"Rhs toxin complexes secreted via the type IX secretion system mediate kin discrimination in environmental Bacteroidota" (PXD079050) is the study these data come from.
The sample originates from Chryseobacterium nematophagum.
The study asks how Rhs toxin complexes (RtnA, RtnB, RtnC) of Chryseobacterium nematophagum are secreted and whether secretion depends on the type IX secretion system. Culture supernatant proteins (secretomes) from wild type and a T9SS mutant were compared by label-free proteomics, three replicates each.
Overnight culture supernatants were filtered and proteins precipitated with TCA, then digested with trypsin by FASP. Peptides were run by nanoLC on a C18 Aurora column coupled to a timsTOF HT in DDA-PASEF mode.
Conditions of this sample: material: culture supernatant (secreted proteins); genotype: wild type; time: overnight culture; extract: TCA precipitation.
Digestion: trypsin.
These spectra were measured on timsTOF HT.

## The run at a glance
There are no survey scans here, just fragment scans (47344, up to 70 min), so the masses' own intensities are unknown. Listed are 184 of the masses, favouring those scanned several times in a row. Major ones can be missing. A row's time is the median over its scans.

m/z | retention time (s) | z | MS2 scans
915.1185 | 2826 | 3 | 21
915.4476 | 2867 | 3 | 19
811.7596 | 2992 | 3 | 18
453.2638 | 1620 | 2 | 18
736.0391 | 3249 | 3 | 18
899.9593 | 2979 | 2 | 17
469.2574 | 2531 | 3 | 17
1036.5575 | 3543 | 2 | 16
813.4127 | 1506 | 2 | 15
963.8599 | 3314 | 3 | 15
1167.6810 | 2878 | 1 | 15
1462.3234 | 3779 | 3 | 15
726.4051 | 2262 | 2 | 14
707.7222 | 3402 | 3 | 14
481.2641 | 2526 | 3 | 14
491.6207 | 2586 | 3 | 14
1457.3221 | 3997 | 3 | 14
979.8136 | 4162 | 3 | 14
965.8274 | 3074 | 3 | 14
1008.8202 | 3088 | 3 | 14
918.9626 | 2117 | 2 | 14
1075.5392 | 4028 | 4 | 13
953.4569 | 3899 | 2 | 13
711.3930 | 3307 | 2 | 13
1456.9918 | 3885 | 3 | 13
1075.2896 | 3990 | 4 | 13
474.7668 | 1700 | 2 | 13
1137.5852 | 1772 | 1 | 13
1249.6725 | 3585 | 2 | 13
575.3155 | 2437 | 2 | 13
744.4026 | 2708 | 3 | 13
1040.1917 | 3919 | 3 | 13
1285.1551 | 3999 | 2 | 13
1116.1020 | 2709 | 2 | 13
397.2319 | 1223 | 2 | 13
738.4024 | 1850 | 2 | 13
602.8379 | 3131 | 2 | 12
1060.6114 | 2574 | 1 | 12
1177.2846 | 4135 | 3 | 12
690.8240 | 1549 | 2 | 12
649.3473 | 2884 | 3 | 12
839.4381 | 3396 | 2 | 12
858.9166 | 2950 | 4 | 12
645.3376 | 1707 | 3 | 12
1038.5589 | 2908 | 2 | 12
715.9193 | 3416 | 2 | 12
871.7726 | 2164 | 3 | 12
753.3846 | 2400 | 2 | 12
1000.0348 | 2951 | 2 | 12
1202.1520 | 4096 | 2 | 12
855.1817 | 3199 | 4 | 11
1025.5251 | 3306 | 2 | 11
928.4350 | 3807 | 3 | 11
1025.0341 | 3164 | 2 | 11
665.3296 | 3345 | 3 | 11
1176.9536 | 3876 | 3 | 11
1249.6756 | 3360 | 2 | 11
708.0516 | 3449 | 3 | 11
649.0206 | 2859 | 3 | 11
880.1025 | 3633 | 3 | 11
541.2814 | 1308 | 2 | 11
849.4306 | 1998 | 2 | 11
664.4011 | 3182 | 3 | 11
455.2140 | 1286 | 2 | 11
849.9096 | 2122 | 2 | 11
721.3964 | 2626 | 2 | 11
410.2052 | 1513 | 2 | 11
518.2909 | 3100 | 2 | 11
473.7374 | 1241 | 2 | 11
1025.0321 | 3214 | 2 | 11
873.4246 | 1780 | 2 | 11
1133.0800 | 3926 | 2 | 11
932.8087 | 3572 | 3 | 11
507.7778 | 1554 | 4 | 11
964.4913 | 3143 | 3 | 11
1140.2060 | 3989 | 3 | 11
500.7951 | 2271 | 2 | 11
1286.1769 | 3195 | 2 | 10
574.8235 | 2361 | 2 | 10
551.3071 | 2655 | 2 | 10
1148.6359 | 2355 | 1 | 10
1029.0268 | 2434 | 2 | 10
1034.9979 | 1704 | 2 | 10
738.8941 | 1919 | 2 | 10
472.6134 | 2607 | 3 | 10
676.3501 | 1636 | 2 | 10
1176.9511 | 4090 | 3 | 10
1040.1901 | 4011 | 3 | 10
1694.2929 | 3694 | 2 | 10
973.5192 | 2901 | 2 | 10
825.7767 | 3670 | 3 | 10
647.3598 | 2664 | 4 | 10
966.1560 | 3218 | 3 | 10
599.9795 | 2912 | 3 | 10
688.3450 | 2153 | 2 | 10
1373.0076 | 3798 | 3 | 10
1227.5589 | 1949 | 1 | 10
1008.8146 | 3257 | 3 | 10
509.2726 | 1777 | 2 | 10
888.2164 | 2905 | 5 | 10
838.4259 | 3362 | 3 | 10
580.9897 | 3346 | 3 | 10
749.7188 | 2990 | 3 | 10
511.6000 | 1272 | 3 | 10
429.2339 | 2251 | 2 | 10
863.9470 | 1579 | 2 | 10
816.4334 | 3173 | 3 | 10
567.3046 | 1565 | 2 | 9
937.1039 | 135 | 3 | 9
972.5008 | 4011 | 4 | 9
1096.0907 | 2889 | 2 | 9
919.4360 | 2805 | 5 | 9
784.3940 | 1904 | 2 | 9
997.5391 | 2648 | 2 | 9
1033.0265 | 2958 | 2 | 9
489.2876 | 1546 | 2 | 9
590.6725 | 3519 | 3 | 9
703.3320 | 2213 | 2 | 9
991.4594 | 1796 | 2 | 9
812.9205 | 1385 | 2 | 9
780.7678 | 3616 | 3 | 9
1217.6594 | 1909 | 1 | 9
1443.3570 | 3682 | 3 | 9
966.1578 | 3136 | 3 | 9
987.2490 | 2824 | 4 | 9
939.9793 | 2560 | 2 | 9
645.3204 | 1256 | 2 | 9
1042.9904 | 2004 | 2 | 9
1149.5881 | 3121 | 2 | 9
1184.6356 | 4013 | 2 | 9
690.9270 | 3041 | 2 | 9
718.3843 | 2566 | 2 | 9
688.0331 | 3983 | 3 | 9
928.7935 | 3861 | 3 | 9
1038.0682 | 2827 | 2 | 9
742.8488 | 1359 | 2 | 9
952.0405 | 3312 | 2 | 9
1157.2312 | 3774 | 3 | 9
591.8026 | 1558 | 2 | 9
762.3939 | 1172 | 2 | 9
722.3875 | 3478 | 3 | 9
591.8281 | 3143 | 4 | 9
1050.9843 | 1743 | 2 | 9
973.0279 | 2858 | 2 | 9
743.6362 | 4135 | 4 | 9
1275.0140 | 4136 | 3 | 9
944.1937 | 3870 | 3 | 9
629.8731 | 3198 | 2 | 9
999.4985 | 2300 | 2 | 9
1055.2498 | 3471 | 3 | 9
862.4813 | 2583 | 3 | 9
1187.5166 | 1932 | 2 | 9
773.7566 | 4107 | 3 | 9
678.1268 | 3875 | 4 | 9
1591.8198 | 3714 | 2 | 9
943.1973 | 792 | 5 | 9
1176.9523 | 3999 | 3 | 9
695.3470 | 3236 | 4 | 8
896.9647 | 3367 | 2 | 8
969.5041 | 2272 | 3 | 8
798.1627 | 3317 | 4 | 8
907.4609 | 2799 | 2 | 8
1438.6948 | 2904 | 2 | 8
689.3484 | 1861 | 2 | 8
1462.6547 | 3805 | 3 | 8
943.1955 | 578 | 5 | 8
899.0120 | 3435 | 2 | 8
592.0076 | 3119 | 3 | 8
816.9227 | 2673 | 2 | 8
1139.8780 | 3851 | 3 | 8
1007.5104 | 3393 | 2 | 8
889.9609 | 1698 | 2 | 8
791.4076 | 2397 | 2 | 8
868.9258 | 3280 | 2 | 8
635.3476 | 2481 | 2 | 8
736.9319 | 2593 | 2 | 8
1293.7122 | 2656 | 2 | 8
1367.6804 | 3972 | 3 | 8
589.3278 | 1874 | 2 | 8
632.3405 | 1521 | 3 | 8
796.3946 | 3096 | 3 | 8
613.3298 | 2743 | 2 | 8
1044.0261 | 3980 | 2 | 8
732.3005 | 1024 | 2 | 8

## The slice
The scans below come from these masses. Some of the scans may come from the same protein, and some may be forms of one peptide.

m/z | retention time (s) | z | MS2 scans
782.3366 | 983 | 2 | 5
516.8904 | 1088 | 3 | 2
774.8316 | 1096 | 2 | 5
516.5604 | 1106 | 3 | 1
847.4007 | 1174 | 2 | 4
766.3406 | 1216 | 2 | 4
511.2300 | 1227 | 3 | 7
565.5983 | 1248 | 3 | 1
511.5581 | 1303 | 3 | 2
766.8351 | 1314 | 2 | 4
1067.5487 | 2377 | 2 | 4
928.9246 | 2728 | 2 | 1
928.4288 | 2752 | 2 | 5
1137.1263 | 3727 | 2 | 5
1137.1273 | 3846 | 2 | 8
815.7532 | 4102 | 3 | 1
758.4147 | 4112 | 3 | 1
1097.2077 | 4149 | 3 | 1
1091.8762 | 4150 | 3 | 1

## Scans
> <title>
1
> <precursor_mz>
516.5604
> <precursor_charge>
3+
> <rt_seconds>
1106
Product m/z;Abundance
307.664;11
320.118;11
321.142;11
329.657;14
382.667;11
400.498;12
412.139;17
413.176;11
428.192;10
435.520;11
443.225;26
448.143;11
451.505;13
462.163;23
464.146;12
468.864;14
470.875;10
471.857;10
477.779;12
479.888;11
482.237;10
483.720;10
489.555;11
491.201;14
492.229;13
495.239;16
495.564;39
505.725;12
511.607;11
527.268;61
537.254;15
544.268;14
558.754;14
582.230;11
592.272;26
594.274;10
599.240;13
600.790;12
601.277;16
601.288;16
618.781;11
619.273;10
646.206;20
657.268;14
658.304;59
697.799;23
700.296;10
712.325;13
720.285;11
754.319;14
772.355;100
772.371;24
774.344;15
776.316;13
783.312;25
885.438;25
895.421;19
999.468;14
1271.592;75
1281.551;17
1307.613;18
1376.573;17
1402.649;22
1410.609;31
Annotated peaks: 772.36 (y6), 1271.59 (y11), 527.27 (y4), 658.30 (y5), 592.27 (y10-17^2), 443.23 (y7^2), 885.44 (y7), 462.16 (b4), 646.21 (b6-17), 601.29 (y10^2 13C), 329.66 (y5^2), 999.47 (y8), 599.24 (b6-64), 776.32 (b7), 712.33 (b7-64), 600.79 (y10^2), 321.14 (y5-17^2)
Peptide call: M(ox)EANSNLNMNHTR (very strong, 99%)
From: Right-handed parallel beta-helix repeat-containing protein (D1632_18045, A0A3M7L648)

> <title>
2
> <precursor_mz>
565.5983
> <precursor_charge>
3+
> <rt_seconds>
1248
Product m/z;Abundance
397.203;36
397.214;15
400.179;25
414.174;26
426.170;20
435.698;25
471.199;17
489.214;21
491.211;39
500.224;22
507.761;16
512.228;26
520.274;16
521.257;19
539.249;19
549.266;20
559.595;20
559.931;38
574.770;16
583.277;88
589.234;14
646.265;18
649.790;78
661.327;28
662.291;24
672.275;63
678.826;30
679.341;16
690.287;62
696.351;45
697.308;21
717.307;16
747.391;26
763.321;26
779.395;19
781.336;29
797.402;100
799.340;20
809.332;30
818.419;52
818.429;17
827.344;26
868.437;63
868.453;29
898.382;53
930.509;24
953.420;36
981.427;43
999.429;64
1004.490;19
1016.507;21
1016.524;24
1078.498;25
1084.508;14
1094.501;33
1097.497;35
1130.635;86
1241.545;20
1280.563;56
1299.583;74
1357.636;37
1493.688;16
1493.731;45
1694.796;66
Annotated peaks: 797.40 (y7), 583.28 (y5), 649.79 (b13^2), 999.43 (b10), 672.28 (b7-18), 868.44 (y8), 690.29 (b7), 1280.56 (b13-18), 898.38 (b9), 696.35 (y6), 981.43 (b10-18), 491.21 (b10-18^2), 559.93 (prec-17^3), 397.20 (y3), 1094.50 (b11-18), 809.33 (b8-18), 678.83 (y12^2), 512.23 (y4), 827.34 (b8), 414.17 (b8^2), 662.29 (a7), 500.22 (b10^2), 426.17 (b5), 559.60 (prec-18^3), 779.40 (y7-18), 1493.69 (y13), 679.34 (y6-17), 589.23 (b6)
Peptide call: GGSHSYTHATIAN(deam)YSK (very strong, 99%)
From: Right-handed parallel beta-helix repeat-containing protein (D1632_18045, A0A3M7L648)

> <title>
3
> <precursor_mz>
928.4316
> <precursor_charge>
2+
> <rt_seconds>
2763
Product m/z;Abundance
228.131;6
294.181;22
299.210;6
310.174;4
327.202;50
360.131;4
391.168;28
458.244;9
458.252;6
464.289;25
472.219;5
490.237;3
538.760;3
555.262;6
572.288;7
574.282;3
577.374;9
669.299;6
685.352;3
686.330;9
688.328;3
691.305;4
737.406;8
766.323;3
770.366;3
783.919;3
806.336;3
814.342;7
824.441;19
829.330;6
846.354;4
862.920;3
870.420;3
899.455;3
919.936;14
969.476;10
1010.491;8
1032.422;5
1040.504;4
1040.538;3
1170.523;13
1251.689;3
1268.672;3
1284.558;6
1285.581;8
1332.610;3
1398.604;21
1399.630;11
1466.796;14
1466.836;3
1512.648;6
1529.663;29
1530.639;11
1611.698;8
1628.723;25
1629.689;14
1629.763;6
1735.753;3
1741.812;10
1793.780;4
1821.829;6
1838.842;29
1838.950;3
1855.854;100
Annotated peaks: 1855.85 (prec), 327.20 (b3), 1529.66 (y13), 1628.72 (y14), 464.29 (y4), 294.18 (y2), 1398.60 (y12), 824.44 (y7), 1170.52 (y10), 1741.81 (y15), 577.37 (y5), 686.33 (b6), 458.24 (b4), 737.41 (y6), 1010.49 (y9), 1611.70 (y14-17), 572.29 (b5), 555.26 (b5-17), 228.13 (b2), 299.21 (a3), 669.30 (b6-17), 1512.65 (y13-17), 1284.56 (y11), 829.33 (b7-17), 1032.42 (b9), 846.35 (b7), 360.13 (MNN internal), 310.17 (b3-17), 691.31 (y12-17^2), 806.34 (y14-17^2)
Peptide call: NLVMNNC(cam)GESC(cam)IGIFK (very strong, 99%)
From: Right-handed parallel beta-helix repeat-containing protein (D1632_18045, A0A3M7L648)

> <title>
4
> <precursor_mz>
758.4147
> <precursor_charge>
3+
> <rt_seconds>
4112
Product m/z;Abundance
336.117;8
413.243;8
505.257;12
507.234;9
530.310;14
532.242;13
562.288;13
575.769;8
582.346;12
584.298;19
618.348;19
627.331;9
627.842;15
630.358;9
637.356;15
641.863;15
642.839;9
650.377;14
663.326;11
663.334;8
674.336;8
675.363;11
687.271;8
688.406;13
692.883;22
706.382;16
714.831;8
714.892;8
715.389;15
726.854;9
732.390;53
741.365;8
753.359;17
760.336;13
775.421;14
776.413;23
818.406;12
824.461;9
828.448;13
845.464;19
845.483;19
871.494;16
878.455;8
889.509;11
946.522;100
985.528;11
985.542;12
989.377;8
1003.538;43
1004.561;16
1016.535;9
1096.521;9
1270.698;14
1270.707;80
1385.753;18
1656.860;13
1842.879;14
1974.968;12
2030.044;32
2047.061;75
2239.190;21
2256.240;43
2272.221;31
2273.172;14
Annotated peaks: 946.52 (y9), 2047.06 (y19), 732.39 (y7), 1003.54 (b9), 2030.04 (y19-17), 776.41 (b7), 692.88 (y13^2), 845.46 (y8), 618.35 (y6), 871.49 (b8-18), 1270.70 (y12), 530.31 (y10^2), 828.45 (y8-17), 562.29 (b5), 505.26 (y5), 985.54 (b9-18), 889.51 (b8), 675.36 (b6), 627.33 (y12-17^2), 336.12 (YGD internal)
Peptide call: IIYGDLTINPNITLNIEAGTK (very strong, 99%)
From: Right-handed parallel beta-helix repeat-containing protein (D1632_18045, A0A3M7L648)

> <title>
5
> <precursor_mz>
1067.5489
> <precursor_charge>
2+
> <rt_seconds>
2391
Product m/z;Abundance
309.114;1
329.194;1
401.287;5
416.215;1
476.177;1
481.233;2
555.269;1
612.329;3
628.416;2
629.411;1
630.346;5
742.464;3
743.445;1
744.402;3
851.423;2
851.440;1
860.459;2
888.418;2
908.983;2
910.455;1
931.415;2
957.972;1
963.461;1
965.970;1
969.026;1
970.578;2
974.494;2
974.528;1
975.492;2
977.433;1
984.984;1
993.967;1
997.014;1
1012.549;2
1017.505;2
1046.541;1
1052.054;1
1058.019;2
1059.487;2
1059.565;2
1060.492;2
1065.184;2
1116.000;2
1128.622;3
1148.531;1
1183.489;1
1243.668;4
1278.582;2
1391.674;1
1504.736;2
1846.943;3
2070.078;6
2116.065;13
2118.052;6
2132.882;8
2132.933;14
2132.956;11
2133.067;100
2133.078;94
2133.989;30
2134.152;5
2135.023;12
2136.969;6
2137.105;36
Annotated peaks: 630.35 (b7), 401.29 (y3), 1243.67 (y11), 742.46 (y6), 1846.94 (y17), 612.33 (b7-18), 744.40 (b8), 1128.62 (y10), 628.42 (y5), 851.42 (y15-17^2), 974.49 (y18^2), 970.58 (y8), 1504.74 (y13), 965.97 (y18-17^2), 416.22 (b5)
Peptide call: VSTGATLNM(ox)N(deam)GTLDNQVIIR (moderate, 80%); or VSTGATLNM(ox)NGTLDN(deam)QVIIR (very weak, 10%)
Same sequence; the site is what is uncertain.
From: Right-handed parallel beta-helix repeat-containing protein (D1632_18045, A0A3M7L648)

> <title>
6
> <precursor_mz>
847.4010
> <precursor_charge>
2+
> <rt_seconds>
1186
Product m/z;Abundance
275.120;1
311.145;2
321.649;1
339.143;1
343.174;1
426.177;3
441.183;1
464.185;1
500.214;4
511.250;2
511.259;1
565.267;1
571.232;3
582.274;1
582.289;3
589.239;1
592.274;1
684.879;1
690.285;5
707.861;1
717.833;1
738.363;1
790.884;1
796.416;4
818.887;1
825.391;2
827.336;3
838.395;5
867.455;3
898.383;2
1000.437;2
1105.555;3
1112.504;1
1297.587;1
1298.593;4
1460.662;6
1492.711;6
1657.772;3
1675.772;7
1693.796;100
Compared with scan 2, the neutral mass is about 0.99 Da lighter. The peaks in common include that scan's b5, b6, b7, b8, b9 and b10^2. Moved by the same mass: scan 2's y4 to 511.25, y5 to 582.29, y7 to 796.42, y8 to 867.46, y13 to 1492.71.
Annotated peaks: 1693.80 (prec), 1492.71 (y13), 1460.66 (b14), 838.40 (prec-18^2), 690.29 (b7), 796.42 (y7), 500.21 (b10^2), 582.29 (y5), 867.46 (y8), 827.34 (b8), 426.18 (b5), 1105.56 (y10), 571.23 (b6-18), 898.38 (b9), 311.15 (a4), 511.25 (y4), 592.27 (b12^2), 1297.59 (b13), 1112.50 (b11), 738.36 (y13-17^2), 339.14 (b4), 589.24 (b6), 565.27 (y5-17), 818.89 (y15^2)
Peptide call: GGSHSYTHATIANYSK (very strong, 99%)
From: Right-handed parallel beta-helix repeat-containing protein (D1632_18045, A0A3M7L648)

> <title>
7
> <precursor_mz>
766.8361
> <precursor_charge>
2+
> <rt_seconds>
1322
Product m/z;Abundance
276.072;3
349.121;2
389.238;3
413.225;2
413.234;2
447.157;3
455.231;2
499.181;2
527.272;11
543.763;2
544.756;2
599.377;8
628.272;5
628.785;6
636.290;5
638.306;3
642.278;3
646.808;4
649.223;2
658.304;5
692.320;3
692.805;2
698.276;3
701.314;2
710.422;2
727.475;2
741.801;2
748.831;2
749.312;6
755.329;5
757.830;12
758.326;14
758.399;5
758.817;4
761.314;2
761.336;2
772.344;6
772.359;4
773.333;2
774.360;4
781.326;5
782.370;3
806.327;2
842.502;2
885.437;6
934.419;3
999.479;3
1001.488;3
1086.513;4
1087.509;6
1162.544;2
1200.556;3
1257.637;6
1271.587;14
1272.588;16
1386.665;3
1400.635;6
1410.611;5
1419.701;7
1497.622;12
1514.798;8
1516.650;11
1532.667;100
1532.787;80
Annotated peaks: no ion series assigned
Peptide call: no confident match

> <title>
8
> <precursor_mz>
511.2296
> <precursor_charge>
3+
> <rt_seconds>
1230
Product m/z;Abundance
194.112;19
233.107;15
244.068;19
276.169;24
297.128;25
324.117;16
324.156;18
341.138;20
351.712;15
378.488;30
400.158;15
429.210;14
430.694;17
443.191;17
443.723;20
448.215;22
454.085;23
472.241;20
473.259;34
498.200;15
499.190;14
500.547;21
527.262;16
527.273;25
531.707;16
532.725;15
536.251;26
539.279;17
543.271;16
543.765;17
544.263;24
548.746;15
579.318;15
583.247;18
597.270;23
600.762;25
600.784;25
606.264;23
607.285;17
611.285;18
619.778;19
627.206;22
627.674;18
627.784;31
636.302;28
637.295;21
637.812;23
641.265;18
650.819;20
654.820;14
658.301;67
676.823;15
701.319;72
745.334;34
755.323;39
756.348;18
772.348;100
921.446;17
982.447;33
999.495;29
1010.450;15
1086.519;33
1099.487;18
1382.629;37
Relative to scan 1, the neutral mass is about 15.99 Da lighter. The peaks in common include scan 1's y4, y5, y6 and y10^2.
Annotated peaks: 772.35 (y6), 658.30 (y5), 755.32 (y6-17), 1382.63 (y12-18), 982.45 (y8-17), 1086.52 (y9), 627.78 (y11-17^2), 999.50 (y8), 636.30 (y11^2), 527.27 (y4), 600.78 (y10^2), 276.17 (y2), 543.77 (y9^2), 429.21 (NSNL internal)
Peptide call: MEANSNLNMNHTR (very strong, 99%)
From: Right-handed parallel beta-helix repeat-containing protein (D1632_18045, A0A3M7L648)

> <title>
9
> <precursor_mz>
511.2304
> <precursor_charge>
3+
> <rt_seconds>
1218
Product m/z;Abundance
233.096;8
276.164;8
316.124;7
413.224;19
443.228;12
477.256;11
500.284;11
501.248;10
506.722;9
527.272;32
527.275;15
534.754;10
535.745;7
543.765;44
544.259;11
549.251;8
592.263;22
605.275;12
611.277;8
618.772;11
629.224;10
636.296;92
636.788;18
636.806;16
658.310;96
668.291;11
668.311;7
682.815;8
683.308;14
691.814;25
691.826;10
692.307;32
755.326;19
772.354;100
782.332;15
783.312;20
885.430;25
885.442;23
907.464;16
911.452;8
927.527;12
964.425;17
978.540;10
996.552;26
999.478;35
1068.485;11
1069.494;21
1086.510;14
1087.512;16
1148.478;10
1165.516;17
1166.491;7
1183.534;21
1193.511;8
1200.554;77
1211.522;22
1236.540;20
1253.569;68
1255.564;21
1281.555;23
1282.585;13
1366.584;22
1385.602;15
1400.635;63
The same precursor as scan 8 and at about the same time. Recurring here: scan 8's y2, y4, y5, y6, y8, y9, y9^2 and y11^2.
Annotated peaks: 772.35 (y6), 658.31 (y5), 636.30 (y11^2), 1200.55 (y10), 1253.57 (y11-18), 1400.64 (y12), 543.77 (y9^2), 999.48 (y8), 692.31 (y12-17^2), 527.27 (y4), 691.81 (y12-18^2), 885.44 (y7), 592.26 (y10-17^2), 1183.53 (y10-17), 1069.49 (y9-17), 755.33 (y6-17), 413.22 (y3), 1087.51 (y9 13C), 1086.51 (y9), 443.23 (y7^2), 1068.49 (y9-18), 534.75 (y9-18^2), 629.22 (b6-18), 233.10 (a2), 276.16 (y2), 316.12 (NSN internal)
Peptide call: MEANSNLNMNHTR (very strong, 99%)
From: Right-handed parallel beta-helix repeat-containing protein (D1632_18045, A0A3M7L648)

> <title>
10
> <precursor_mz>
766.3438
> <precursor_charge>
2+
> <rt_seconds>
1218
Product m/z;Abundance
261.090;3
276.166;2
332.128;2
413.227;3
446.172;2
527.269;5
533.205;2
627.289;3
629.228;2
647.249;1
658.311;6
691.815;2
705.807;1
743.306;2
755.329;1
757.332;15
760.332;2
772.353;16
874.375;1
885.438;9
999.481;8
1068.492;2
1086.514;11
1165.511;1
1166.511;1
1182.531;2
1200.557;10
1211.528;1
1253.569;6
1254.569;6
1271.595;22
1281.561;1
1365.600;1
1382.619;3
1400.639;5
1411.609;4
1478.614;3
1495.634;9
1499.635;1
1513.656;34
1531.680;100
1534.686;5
Same neutral mass as scan 9, in a different charge state and at about the same time. The peaks in common include scan 9's y4, y5, y6, y7, y8, y9, y10 and y12.
Annotated peaks: 1531.68 (prec), 1271.60 (y11), 772.35 (y6), 757.33 (prec-18^2), 1086.51 (y9), 1200.56 (y10), 885.44 (y7), 999.48 (y8), 1254.57 (y11-17), 658.31 (y5), 1400.64 (y12), 527.27 (y4), 1382.62 (y12-18), 413.23 (y3), 627.29 (y11-18^2), 261.09 (b2), 760.33 (b7), 332.13 (b3), 533.21 (b5), 446.17 (b4), 691.82 (y12-18^2), 743.31 (b7-17), 276.17 (y2), 647.25 (b6), 755.33 (y6-17), 874.38 (b8)
Peptide call: MEANSNLNMNHTR (very strong, 99%)
From: Right-handed parallel beta-helix repeat-containing protein (D1632_18045, A0A3M7L648)

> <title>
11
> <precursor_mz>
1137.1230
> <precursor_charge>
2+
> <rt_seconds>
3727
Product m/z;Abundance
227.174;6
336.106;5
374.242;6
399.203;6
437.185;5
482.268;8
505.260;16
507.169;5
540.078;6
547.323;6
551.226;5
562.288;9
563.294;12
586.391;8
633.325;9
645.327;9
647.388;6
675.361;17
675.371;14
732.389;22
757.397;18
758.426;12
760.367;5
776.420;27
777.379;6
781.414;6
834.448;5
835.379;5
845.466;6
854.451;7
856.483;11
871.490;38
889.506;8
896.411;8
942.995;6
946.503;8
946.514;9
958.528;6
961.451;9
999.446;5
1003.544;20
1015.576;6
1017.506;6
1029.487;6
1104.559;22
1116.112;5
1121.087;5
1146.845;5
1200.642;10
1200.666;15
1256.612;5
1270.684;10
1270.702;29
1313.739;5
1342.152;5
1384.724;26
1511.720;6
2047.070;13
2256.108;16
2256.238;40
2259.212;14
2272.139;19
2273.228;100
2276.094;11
Same neutral mass as scan 4, in a different charge state, but 6 min earlier. The peaks in common include scan 4's b8, b9, y5, y7, y8, y9, y12 and y19.
Annotated peaks: 2273.23 (prec), 871.49 (b8-18), 1270.70 (y12), 776.42 (b7), 732.39 (y7), 1003.54 (b9), 505.26 (y5), 675.37 (b6), 2047.07 (y19), 856.48 (y16^2), 562.29 (b5), 946.51 (y9), 889.51 (b8), 845.47 (y8), 227.17 (b2)
Peptide call: IIYGDLTINPNITLNIEAGTK (very strong, 99%)
From: Right-handed parallel beta-helix repeat-containing protein (D1632_18045, A0A3M7L648)

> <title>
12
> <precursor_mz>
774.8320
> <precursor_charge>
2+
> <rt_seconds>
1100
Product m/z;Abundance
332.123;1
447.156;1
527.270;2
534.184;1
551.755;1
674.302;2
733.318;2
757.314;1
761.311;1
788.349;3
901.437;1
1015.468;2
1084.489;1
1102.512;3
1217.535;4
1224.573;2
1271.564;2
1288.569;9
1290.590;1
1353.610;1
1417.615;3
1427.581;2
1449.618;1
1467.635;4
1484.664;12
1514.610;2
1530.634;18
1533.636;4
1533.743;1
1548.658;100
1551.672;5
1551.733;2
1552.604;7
Relative to scan 10, the neutral mass is about 16.98 Da heavier. Shared peaks include scan 10's b3 and y4. Moved by the same mass: that scan's y10 to 1217.54, y11 to 1288.57, y12 to 1417.62.
Annotated peaks: 1548.66 (prec), 1288.57 (y11), 1217.54 (y10), 1102.51 (y9), 788.35 (y6), 1417.62 (y12), 1224.57 (y11-64), 1015.47 (y8), 733.32 (a7), 527.27 (y4), 674.30 (y5), 1271.56 (y11-17), 761.31 (b7), 447.16 (b4), 534.18 (b5), 901.44 (y7), 1353.61 (y12-64), 1084.49 (y9-18), 551.76 (y9^2), 332.12 (b3)
Peptide call: MEAN(deam)SNLNM(ox)NHTR (very strong, 99%)
From: Right-handed parallel beta-helix repeat-containing protein (D1632_18045, A0A3M7L648)

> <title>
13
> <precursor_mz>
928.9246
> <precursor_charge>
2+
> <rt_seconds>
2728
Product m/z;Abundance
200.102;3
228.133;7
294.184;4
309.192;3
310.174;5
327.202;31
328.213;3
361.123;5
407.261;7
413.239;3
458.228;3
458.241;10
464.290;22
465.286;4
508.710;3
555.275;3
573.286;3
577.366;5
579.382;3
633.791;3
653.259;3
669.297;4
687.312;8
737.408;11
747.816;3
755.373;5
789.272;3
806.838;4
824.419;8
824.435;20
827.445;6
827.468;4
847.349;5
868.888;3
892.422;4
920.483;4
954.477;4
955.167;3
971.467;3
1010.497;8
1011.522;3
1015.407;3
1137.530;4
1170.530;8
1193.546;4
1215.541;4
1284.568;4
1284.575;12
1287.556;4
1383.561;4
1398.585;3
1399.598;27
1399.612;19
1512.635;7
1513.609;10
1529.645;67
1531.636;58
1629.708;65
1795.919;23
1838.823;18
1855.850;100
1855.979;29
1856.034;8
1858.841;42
Relative to scan 3, the neutral mass is about 0.99 Da heavier. The peaks in common include scan 3's y2, y4, y5, y6, y7, y9, y10 and y11. Moved by the same mass: scan 3's b6 to 687.31, b7 to 847.35, y12 to 1399.60, y14 to 1629.71.
Annotated peaks: 1629.71 (y14), 327.20 (b3), 1399.60 (y12), 464.29 (y4), 824.44 (y7), 737.41 (y6), 1513.61 (y13-17), 458.24 (b4), 687.31 (b6), 1010.50 (y9), 1170.53 (y10), 407.26 (y3), 228.13 (b2), 1512.64 (y13-18), 847.35 (b7), 310.17 (b3-17), 577.37 (y5), 806.84 (y14-17^2), 294.18 (y2), 669.30 (b6-18), 1284.57 (y11), 1015.41 (b9-18), 633.79 (y11-18^2), 309.19 (b3-18)
Peptide call: NLVMN(deam)NC(cam)GESC(cam)IGIFK (strong, 85%); or NLVMNN(deam)C(cam)GESC(cam)IGIFK (very weak, 10%)
Same sequence; the site is what is uncertain.
From: Right-handed parallel beta-helix repeat-containing protein (D1632_18045, A0A3M7L648)

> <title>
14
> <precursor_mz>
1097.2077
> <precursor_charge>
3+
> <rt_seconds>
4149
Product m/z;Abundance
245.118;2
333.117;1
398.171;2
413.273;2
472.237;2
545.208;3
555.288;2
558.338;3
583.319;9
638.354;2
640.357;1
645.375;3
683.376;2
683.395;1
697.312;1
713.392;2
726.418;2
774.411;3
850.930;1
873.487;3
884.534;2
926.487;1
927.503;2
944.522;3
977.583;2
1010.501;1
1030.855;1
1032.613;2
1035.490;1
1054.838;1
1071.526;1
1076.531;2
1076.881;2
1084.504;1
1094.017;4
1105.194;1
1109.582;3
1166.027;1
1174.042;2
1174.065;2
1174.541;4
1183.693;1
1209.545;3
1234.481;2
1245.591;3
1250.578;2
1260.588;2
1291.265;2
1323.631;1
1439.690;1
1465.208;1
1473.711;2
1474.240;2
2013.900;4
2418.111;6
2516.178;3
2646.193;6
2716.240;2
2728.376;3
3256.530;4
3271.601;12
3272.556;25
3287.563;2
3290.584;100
Annotated peaks: 873.49 (y8), 944.52 (y9), 558.34 (y5), 545.21 (b5-17), 2728.38 (y24), 2516.18 (b22), 774.41 (y7), 645.38 (y6), 1473.71 (y26^2), 927.50 (y9-17), 398.17 (b4-17), 1035.49 (b18^2), 926.49 (y9-18), 1465.21 (y26-17^2)
Peptide call: QTNAM(ox)ISNSFIHTFQEFGIYAVESIVNGR (strong, 90%)
From: Right-handed parallel beta-helix repeat-containing protein (D1632_18045, A0A3M7L648)

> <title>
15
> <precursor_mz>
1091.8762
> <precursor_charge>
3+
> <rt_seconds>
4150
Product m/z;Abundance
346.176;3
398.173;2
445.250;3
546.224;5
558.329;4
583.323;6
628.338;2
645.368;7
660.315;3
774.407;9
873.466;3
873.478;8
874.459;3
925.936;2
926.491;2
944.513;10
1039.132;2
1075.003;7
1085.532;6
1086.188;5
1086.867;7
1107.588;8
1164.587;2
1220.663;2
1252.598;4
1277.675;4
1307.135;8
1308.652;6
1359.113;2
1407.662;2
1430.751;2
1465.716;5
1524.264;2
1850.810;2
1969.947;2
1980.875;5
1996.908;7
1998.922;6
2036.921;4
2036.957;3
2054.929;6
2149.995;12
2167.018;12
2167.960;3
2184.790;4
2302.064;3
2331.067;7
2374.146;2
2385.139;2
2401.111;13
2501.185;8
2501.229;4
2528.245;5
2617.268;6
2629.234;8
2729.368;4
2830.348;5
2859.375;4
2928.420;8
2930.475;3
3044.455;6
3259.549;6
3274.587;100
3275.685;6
Compared with scan 14, this peptide measures about 15.99 Da lighter. Shared peaks include scan 14's y5, y6, y7, y8 and y9. Moved by the same mass, divided by the ion's charge: that scan's y26^2 to 1465.72.
Annotated peaks: 2401.11 (b21), 2150.00 (b19-17), 2167.02 (b19), 944.51 (y9), 774.41 (y7), 1107.59 (y10), 2928.42 (b26), 2629.23 (b23), 873.48 (y8), 1996.91 (b17), 1075.00 (b19-18^2), 645.37 (y6), 3044.46 (y27), 2528.25 (y22), 1465.72 (y26^2), 1086.19 (prec-17^3), 546.22 (b5), 2859.38 (y25), 558.33 (y5), 2036.92 (b18-17), 1277.68 (y12), 2930.48 (y26), 445.25 (y4), 398.17 (b4-17), 628.34 (y6-17), 1220.66 (y11), 926.49 (y9-18)
Peptide call: QTNAMISNSFIHTFQEFGIYAVESIVNGR (very strong, 99%)
From: Right-handed parallel beta-helix repeat-containing protein (D1632_18045, A0A3M7L648)

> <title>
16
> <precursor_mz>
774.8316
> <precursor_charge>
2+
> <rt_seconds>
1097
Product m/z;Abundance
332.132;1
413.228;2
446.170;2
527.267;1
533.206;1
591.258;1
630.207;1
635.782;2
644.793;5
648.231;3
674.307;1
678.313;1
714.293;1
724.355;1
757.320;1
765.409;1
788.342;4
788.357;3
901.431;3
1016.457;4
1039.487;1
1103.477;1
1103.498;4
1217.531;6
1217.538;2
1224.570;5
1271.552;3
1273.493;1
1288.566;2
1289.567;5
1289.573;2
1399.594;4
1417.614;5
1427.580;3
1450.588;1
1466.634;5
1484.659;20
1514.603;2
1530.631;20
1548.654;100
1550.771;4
The same precursor as scan 12 and at about the same time. A modification may sit on another residue here, which would move the fragments between the two sites. Recurring here: that scan's b3, y4, y5, y6, y7, y10, y11 and y12.
Annotated peaks: 1548.65 (prec), 1217.53 (y10), 644.79 (y11^2), 1417.61 (y12), 1224.57 (y11-64), 1016.46 (y8), 1103.50 (y9), 788.34 (y6), 1399.59 (y12-18), 901.43 (y7), 648.23 (b6), 1271.55 (y11-17), 635.78 (y11-18^2), 446.17 (b4), 1289.57 (y11 13C), 1288.57 (y11), 413.23 (y3), 674.31 (y5), 630.21 (b6-18), 527.27 (y4), 533.21 (b5), 1039.49 (y9-64), 332.13 (b3), 1273.49 (b11)
Peptide call: MEANSN(deam)LNM(ox)NHTR (very strong, 99%)
From: Right-handed parallel beta-helix repeat-containing protein (D1632_18045, A0A3M7L648)

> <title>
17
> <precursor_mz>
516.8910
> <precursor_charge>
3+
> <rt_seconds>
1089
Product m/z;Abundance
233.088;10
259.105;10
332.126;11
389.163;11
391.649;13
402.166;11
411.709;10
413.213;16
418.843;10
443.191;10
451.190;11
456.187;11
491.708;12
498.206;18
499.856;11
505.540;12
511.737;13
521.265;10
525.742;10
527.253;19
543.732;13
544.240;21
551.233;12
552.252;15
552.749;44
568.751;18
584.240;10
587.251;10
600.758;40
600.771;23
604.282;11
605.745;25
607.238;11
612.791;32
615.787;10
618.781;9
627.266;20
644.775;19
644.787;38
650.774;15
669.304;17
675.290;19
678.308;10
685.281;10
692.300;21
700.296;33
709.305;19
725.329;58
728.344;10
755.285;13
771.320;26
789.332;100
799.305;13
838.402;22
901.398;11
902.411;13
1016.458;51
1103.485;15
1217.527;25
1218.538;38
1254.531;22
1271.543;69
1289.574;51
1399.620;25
Same neutral mass as scan 16, at another charge and at about the same time. A modification may sit on another residue here, which would move the fragments between the two sites. The peaks in common include that scan's b3, y8, y9, y10 and y11^2.
Annotated peaks: 789.33 (y6), 1271.54 (y11-17), 725.33 (y6-64), 1016.46 (y8), 600.76 (y10-17^2), 644.79 (y11^2), 700.30 (y12-18^2), 612.79 (y11-64^2), 771.32 (y6-18), 1217.53 (y10), 1399.62 (y12-18), 675.29 (y5), 709.31 (y12^2), 552.25 (y9^2), 1103.49 (y9), 543.73 (y9-17^2), 902.41 (y7), 332.13 (b3), 443.19 (y7-17^2)
Peptide call: MEANSNLNM(ox)N(deam)HTR (strong, 85%); or MEANSNLN(deam)M(ox)NHTR (very weak, 5%); or MEANSNLNMN(deam)H(ox)TR (very weak, 5%)
Same sequence; the site is what is uncertain.
From: Right-handed parallel beta-helix repeat-containing protein (D1632_18045, A0A3M7L648)

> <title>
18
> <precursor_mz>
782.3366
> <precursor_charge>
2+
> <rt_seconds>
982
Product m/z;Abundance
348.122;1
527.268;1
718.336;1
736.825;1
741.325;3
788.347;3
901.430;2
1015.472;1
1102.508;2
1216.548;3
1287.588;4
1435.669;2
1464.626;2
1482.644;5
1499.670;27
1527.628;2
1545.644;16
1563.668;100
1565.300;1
Relative to scan 1, the neutral mass is about 16.00 Da heavier. Shared peaks include that scan's y4. Shifted by that mass: scan 1's y6 to 788.35, y7 to 901.43, y8 to 1015.47, y11 to 1287.59.
Annotated peaks: 1563.67 (prec), 1287.59 (y11), 1216.55 (y10), 788.35 (y6), 1102.51 (y9), 901.43 (y7), 1015.47 (y8), 348.12 (b3), 527.27 (y4)
Peptide call: M(ox)EANSNLNM(ox)NHTR (strong, 90%)
From: Right-handed parallel beta-helix repeat-containing protein (D1632_18045, A0A3M7L648)

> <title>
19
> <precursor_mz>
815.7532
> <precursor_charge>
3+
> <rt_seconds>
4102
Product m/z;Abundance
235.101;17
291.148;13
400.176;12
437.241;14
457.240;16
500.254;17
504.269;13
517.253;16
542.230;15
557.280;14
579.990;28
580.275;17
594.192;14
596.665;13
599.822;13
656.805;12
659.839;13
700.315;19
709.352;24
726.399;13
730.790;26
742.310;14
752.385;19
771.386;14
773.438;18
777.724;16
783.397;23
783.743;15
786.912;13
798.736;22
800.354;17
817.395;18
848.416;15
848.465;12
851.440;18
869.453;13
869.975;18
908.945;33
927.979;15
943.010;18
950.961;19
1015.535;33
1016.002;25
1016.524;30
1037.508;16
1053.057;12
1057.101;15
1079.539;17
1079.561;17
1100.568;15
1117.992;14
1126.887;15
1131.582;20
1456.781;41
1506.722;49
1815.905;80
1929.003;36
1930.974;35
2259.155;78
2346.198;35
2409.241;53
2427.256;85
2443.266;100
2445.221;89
Annotated peaks: 1815.91 (y16), 2259.16 (y21), 1456.78 (y13), 1929.00 (y17), 2346.20 (y22), 1015.54 (y18^2), 851.44 (y15^2), 1079.56 (y20^2), 517.25 (b6)
Peptide call: VSTGATLNMNGTLDNQVIIRGDR (strong, 90%)
From: Right-handed parallel beta-helix repeat-containing protein (D1632_18045, A0A3M7L648)

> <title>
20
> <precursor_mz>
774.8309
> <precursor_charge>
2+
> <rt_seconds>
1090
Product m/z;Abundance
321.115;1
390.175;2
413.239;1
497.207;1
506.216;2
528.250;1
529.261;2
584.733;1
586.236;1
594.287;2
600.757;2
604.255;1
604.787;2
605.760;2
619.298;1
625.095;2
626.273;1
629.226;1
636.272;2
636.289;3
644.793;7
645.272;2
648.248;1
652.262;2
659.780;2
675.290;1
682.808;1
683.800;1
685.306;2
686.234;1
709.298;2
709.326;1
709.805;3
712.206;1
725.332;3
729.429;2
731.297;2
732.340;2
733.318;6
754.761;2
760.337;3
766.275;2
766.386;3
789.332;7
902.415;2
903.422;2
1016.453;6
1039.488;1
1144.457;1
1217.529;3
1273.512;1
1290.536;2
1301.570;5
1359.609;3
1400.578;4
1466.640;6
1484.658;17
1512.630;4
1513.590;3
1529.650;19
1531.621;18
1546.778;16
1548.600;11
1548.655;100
The same precursor as scan 16 and at about the same time. A modification may sit on another residue here, which would move the fragments between the two sites. Recurring here: that scan's b11, y8, y10 and y11^2.
Annotated peaks: 1548.66 (prec), 644.79 (y11^2), 789.33 (y6), 1016.45 (y8), 1400.58 (y12-17), 709.81 (y12^2 13C), 1217.53 (y10), 760.34 (b7), 725.33 (y6-64), 732.34 (a7), 709.30 (y12^2), 636.27 (y11-17^2), 600.76 (y10-17^2), 902.42 (y7), 1273.51 (b11), 528.25 (y4), 675.29 (y5), 1039.49 (y9-64), 629.23 (b6-18)
Peptide call: MEANSNLNM(ox)N(deam)HTR (strong, 85%)
From: Right-handed parallel beta-helix repeat-containing protein (D1632_18045, A0A3M7L648)

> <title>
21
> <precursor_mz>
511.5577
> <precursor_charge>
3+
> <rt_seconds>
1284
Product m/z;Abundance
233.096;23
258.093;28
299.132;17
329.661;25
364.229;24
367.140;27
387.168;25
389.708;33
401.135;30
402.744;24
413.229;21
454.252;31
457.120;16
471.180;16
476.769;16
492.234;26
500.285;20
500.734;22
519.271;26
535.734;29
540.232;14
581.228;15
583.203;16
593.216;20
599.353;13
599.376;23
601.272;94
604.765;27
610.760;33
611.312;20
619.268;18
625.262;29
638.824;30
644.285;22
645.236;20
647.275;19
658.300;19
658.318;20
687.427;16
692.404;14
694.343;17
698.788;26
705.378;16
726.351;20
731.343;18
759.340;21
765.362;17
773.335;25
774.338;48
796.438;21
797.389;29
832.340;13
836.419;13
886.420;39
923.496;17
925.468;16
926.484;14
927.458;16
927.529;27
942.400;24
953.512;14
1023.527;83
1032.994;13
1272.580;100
Relative to scan 10, this peptide measures about 0.98 Da heavier. Recurring here: that scan's y3 and y5. Moved by the same mass: that scan's y6 to 773.34, y7 to 886.42, y11 to 1272.58.
Annotated peaks: 1272.58 (y11), 601.27 (y10^2), 886.42 (y7), 535.73 (y9-17^2), 773.34 (y6), 329.66 (y5^2), 387.17 (y6^2), 233.10 (a2), 500.73 (y8^2), 413.23 (y3), 658.30 (y5)
Peptide call: MEANSNLN(deam)MNHTR (strong, 95%)
From: Right-handed parallel beta-helix repeat-containing protein (D1632_18045, A0A3M7L648)

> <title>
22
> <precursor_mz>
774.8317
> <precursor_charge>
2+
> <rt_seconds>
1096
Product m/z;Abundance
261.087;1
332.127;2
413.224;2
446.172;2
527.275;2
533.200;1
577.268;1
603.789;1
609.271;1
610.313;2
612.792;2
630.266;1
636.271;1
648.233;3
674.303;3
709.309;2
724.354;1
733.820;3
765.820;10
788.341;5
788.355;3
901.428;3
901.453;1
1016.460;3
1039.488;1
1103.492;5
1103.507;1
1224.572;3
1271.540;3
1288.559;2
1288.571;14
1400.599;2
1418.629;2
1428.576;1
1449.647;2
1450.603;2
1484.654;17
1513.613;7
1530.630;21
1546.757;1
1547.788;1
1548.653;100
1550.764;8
Same precursor as scan 16 and at about the same time. The peaks in common include scan 16's y3, y4, y5, y6, y7, y8, y9 and y11.
Annotated peaks: 1548.65 (prec), 1288.57 (y11), 765.82 (prec-18^2), 1103.49 (y9), 788.34 (y6), 648.23 (b6), 1224.57 (y11-64), 1016.46 (y8), 901.43 (y7), 674.30 (y5), 1271.54 (y11-17), 709.31 (y12^2), 332.13 (b3), 527.28 (y4), 1400.60 (y12-17), 413.22 (y3), 446.17 (b4), 636.27 (y11-17^2), 1039.49 (y9-64), 533.20 (b5), 261.09 (b2), 609.27 (y10^2), 577.27 (y10-64^2)
Peptide call: MEANSN(deam)LNM(ox)NHTR (very strong, 99%)
From: Right-handed parallel beta-helix repeat-containing protein (D1632_18045, A0A3M7L648)

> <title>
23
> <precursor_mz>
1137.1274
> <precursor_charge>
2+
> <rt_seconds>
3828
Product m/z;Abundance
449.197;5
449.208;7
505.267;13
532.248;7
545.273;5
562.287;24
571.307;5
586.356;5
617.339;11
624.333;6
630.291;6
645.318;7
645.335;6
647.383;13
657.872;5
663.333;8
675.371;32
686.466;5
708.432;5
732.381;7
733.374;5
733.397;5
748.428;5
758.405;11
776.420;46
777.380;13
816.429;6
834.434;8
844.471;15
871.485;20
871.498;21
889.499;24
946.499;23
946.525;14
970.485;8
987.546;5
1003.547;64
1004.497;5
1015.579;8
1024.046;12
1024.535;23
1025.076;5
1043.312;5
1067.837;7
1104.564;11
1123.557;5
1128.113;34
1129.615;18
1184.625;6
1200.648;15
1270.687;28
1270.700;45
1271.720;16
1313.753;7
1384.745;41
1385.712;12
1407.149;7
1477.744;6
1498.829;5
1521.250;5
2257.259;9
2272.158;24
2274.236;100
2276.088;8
Same precursor as scan 11, but 2 min later. Recurring here: that scan's b5, b6, b7, b8, b9, y5, y9 and y12.
Annotated peaks: 1003.55 (b9), 776.42 (b7), 1270.70 (y12), 1384.75 (y13), 1128.11 (prec-18^2), 675.37 (b6), 889.50 (b8), 562.29 (b5), 871.50 (b8-18), 946.53 (y9), 505.27 (y5), 1024.05 (y19^2), 758.41 (b7-18), 748.43 (a7)
Peptide call: IIYGDLTINPNITLNIEAGTK (strong, 90%)
From: Right-handed parallel beta-helix repeat-containing protein (D1632_18045, A0A3M7L648)

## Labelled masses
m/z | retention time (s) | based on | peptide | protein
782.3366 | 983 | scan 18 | M(ox)EANSNLNM(ox)NHTR | Right-handed parallel beta-helix repeat-containing protein (A0A3M7L648)
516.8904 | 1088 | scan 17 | MEANSNLNM(ox)N(deam)HTR (site uncertain) | Right-handed parallel beta-helix repeat-containing protein (A0A3M7L648)
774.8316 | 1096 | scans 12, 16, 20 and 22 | MEANSN(deam)LNM(ox)NHTR | Right-handed parallel beta-helix repeat-containing protein (A0A3M7L648)
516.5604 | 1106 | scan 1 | M(ox)EANSNLNMNHTR | Right-handed parallel beta-helix repeat-containing protein (A0A3M7L648)
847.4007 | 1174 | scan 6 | GGSHSYTHATIANYSK | Right-handed parallel beta-helix repeat-containing protein (A0A3M7L648)
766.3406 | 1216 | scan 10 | MEANSNLNMNHTR | Right-handed parallel beta-helix repeat-containing protein (A0A3M7L648)
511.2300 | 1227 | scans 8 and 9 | MEANSNLNMNHTR | Right-handed parallel beta-helix repeat-containing protein (A0A3M7L648)
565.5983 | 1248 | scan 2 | GGSHSYTHATIAN(deam)YSK | Right-handed parallel beta-helix repeat-containing protein (A0A3M7L648)
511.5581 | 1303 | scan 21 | MEANSNLN(deam)MNHTR | Right-handed parallel beta-helix repeat-containing protein (A0A3M7L648)
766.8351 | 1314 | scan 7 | unknown | -
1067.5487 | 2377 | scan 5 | VSTGATLNM(ox)N(deam)GTLDNQVIIR (site uncertain) | Right-handed parallel beta-helix repeat-containing protein (A0A3M7L648)
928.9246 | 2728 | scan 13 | NLVMN(deam)NC(cam)GESC(cam)IGIFK (site uncertain) | Right-handed parallel beta-helix repeat-containing protein (A0A3M7L648)
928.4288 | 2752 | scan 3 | NLVMNNC(cam)GESC(cam)IGIFK | Right-handed parallel beta-helix repeat-containing protein (A0A3M7L648)
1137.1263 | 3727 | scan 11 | IIYGDLTINPNITLNIEAGTK | Right-handed parallel beta-helix repeat-containing protein (A0A3M7L648)
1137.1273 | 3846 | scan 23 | IIYGDLTINPNITLNIEAGTK | Right-handed parallel beta-helix repeat-containing protein (A0A3M7L648)
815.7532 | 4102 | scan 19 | VSTGATLNMNGTLDNQVIIRGDR | Right-handed parallel beta-helix repeat-containing protein (A0A3M7L648)
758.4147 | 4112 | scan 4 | IIYGDLTINPNITLNIEAGTK | Right-handed parallel beta-helix repeat-containing protein (A0A3M7L648)
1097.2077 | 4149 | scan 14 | QTNAM(ox)ISNSFIHTFQEFGIYAVESIVNGR | Right-handed parallel beta-helix repeat-containing protein (A0A3M7L648)
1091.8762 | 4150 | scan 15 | QTNAMISNSFIHTFQEFGIYAVESIVNGR | Right-handed parallel beta-helix repeat-containing protein (A0A3M7L648)

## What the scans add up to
- Scans 1, 2, 3, 4, 5, 6, 8, 9, 10, 11, 12, 13, 14, 15, 16, 17, 18, 19, 20, 21, 22 and 23: 7 peptides of Right-handed parallel beta-helix repeat-containing protein (D1632_18045, A0A3M7L648). These scans cover residues 172-192, 203-225, 242-254 and 266-326 of its 469 residues.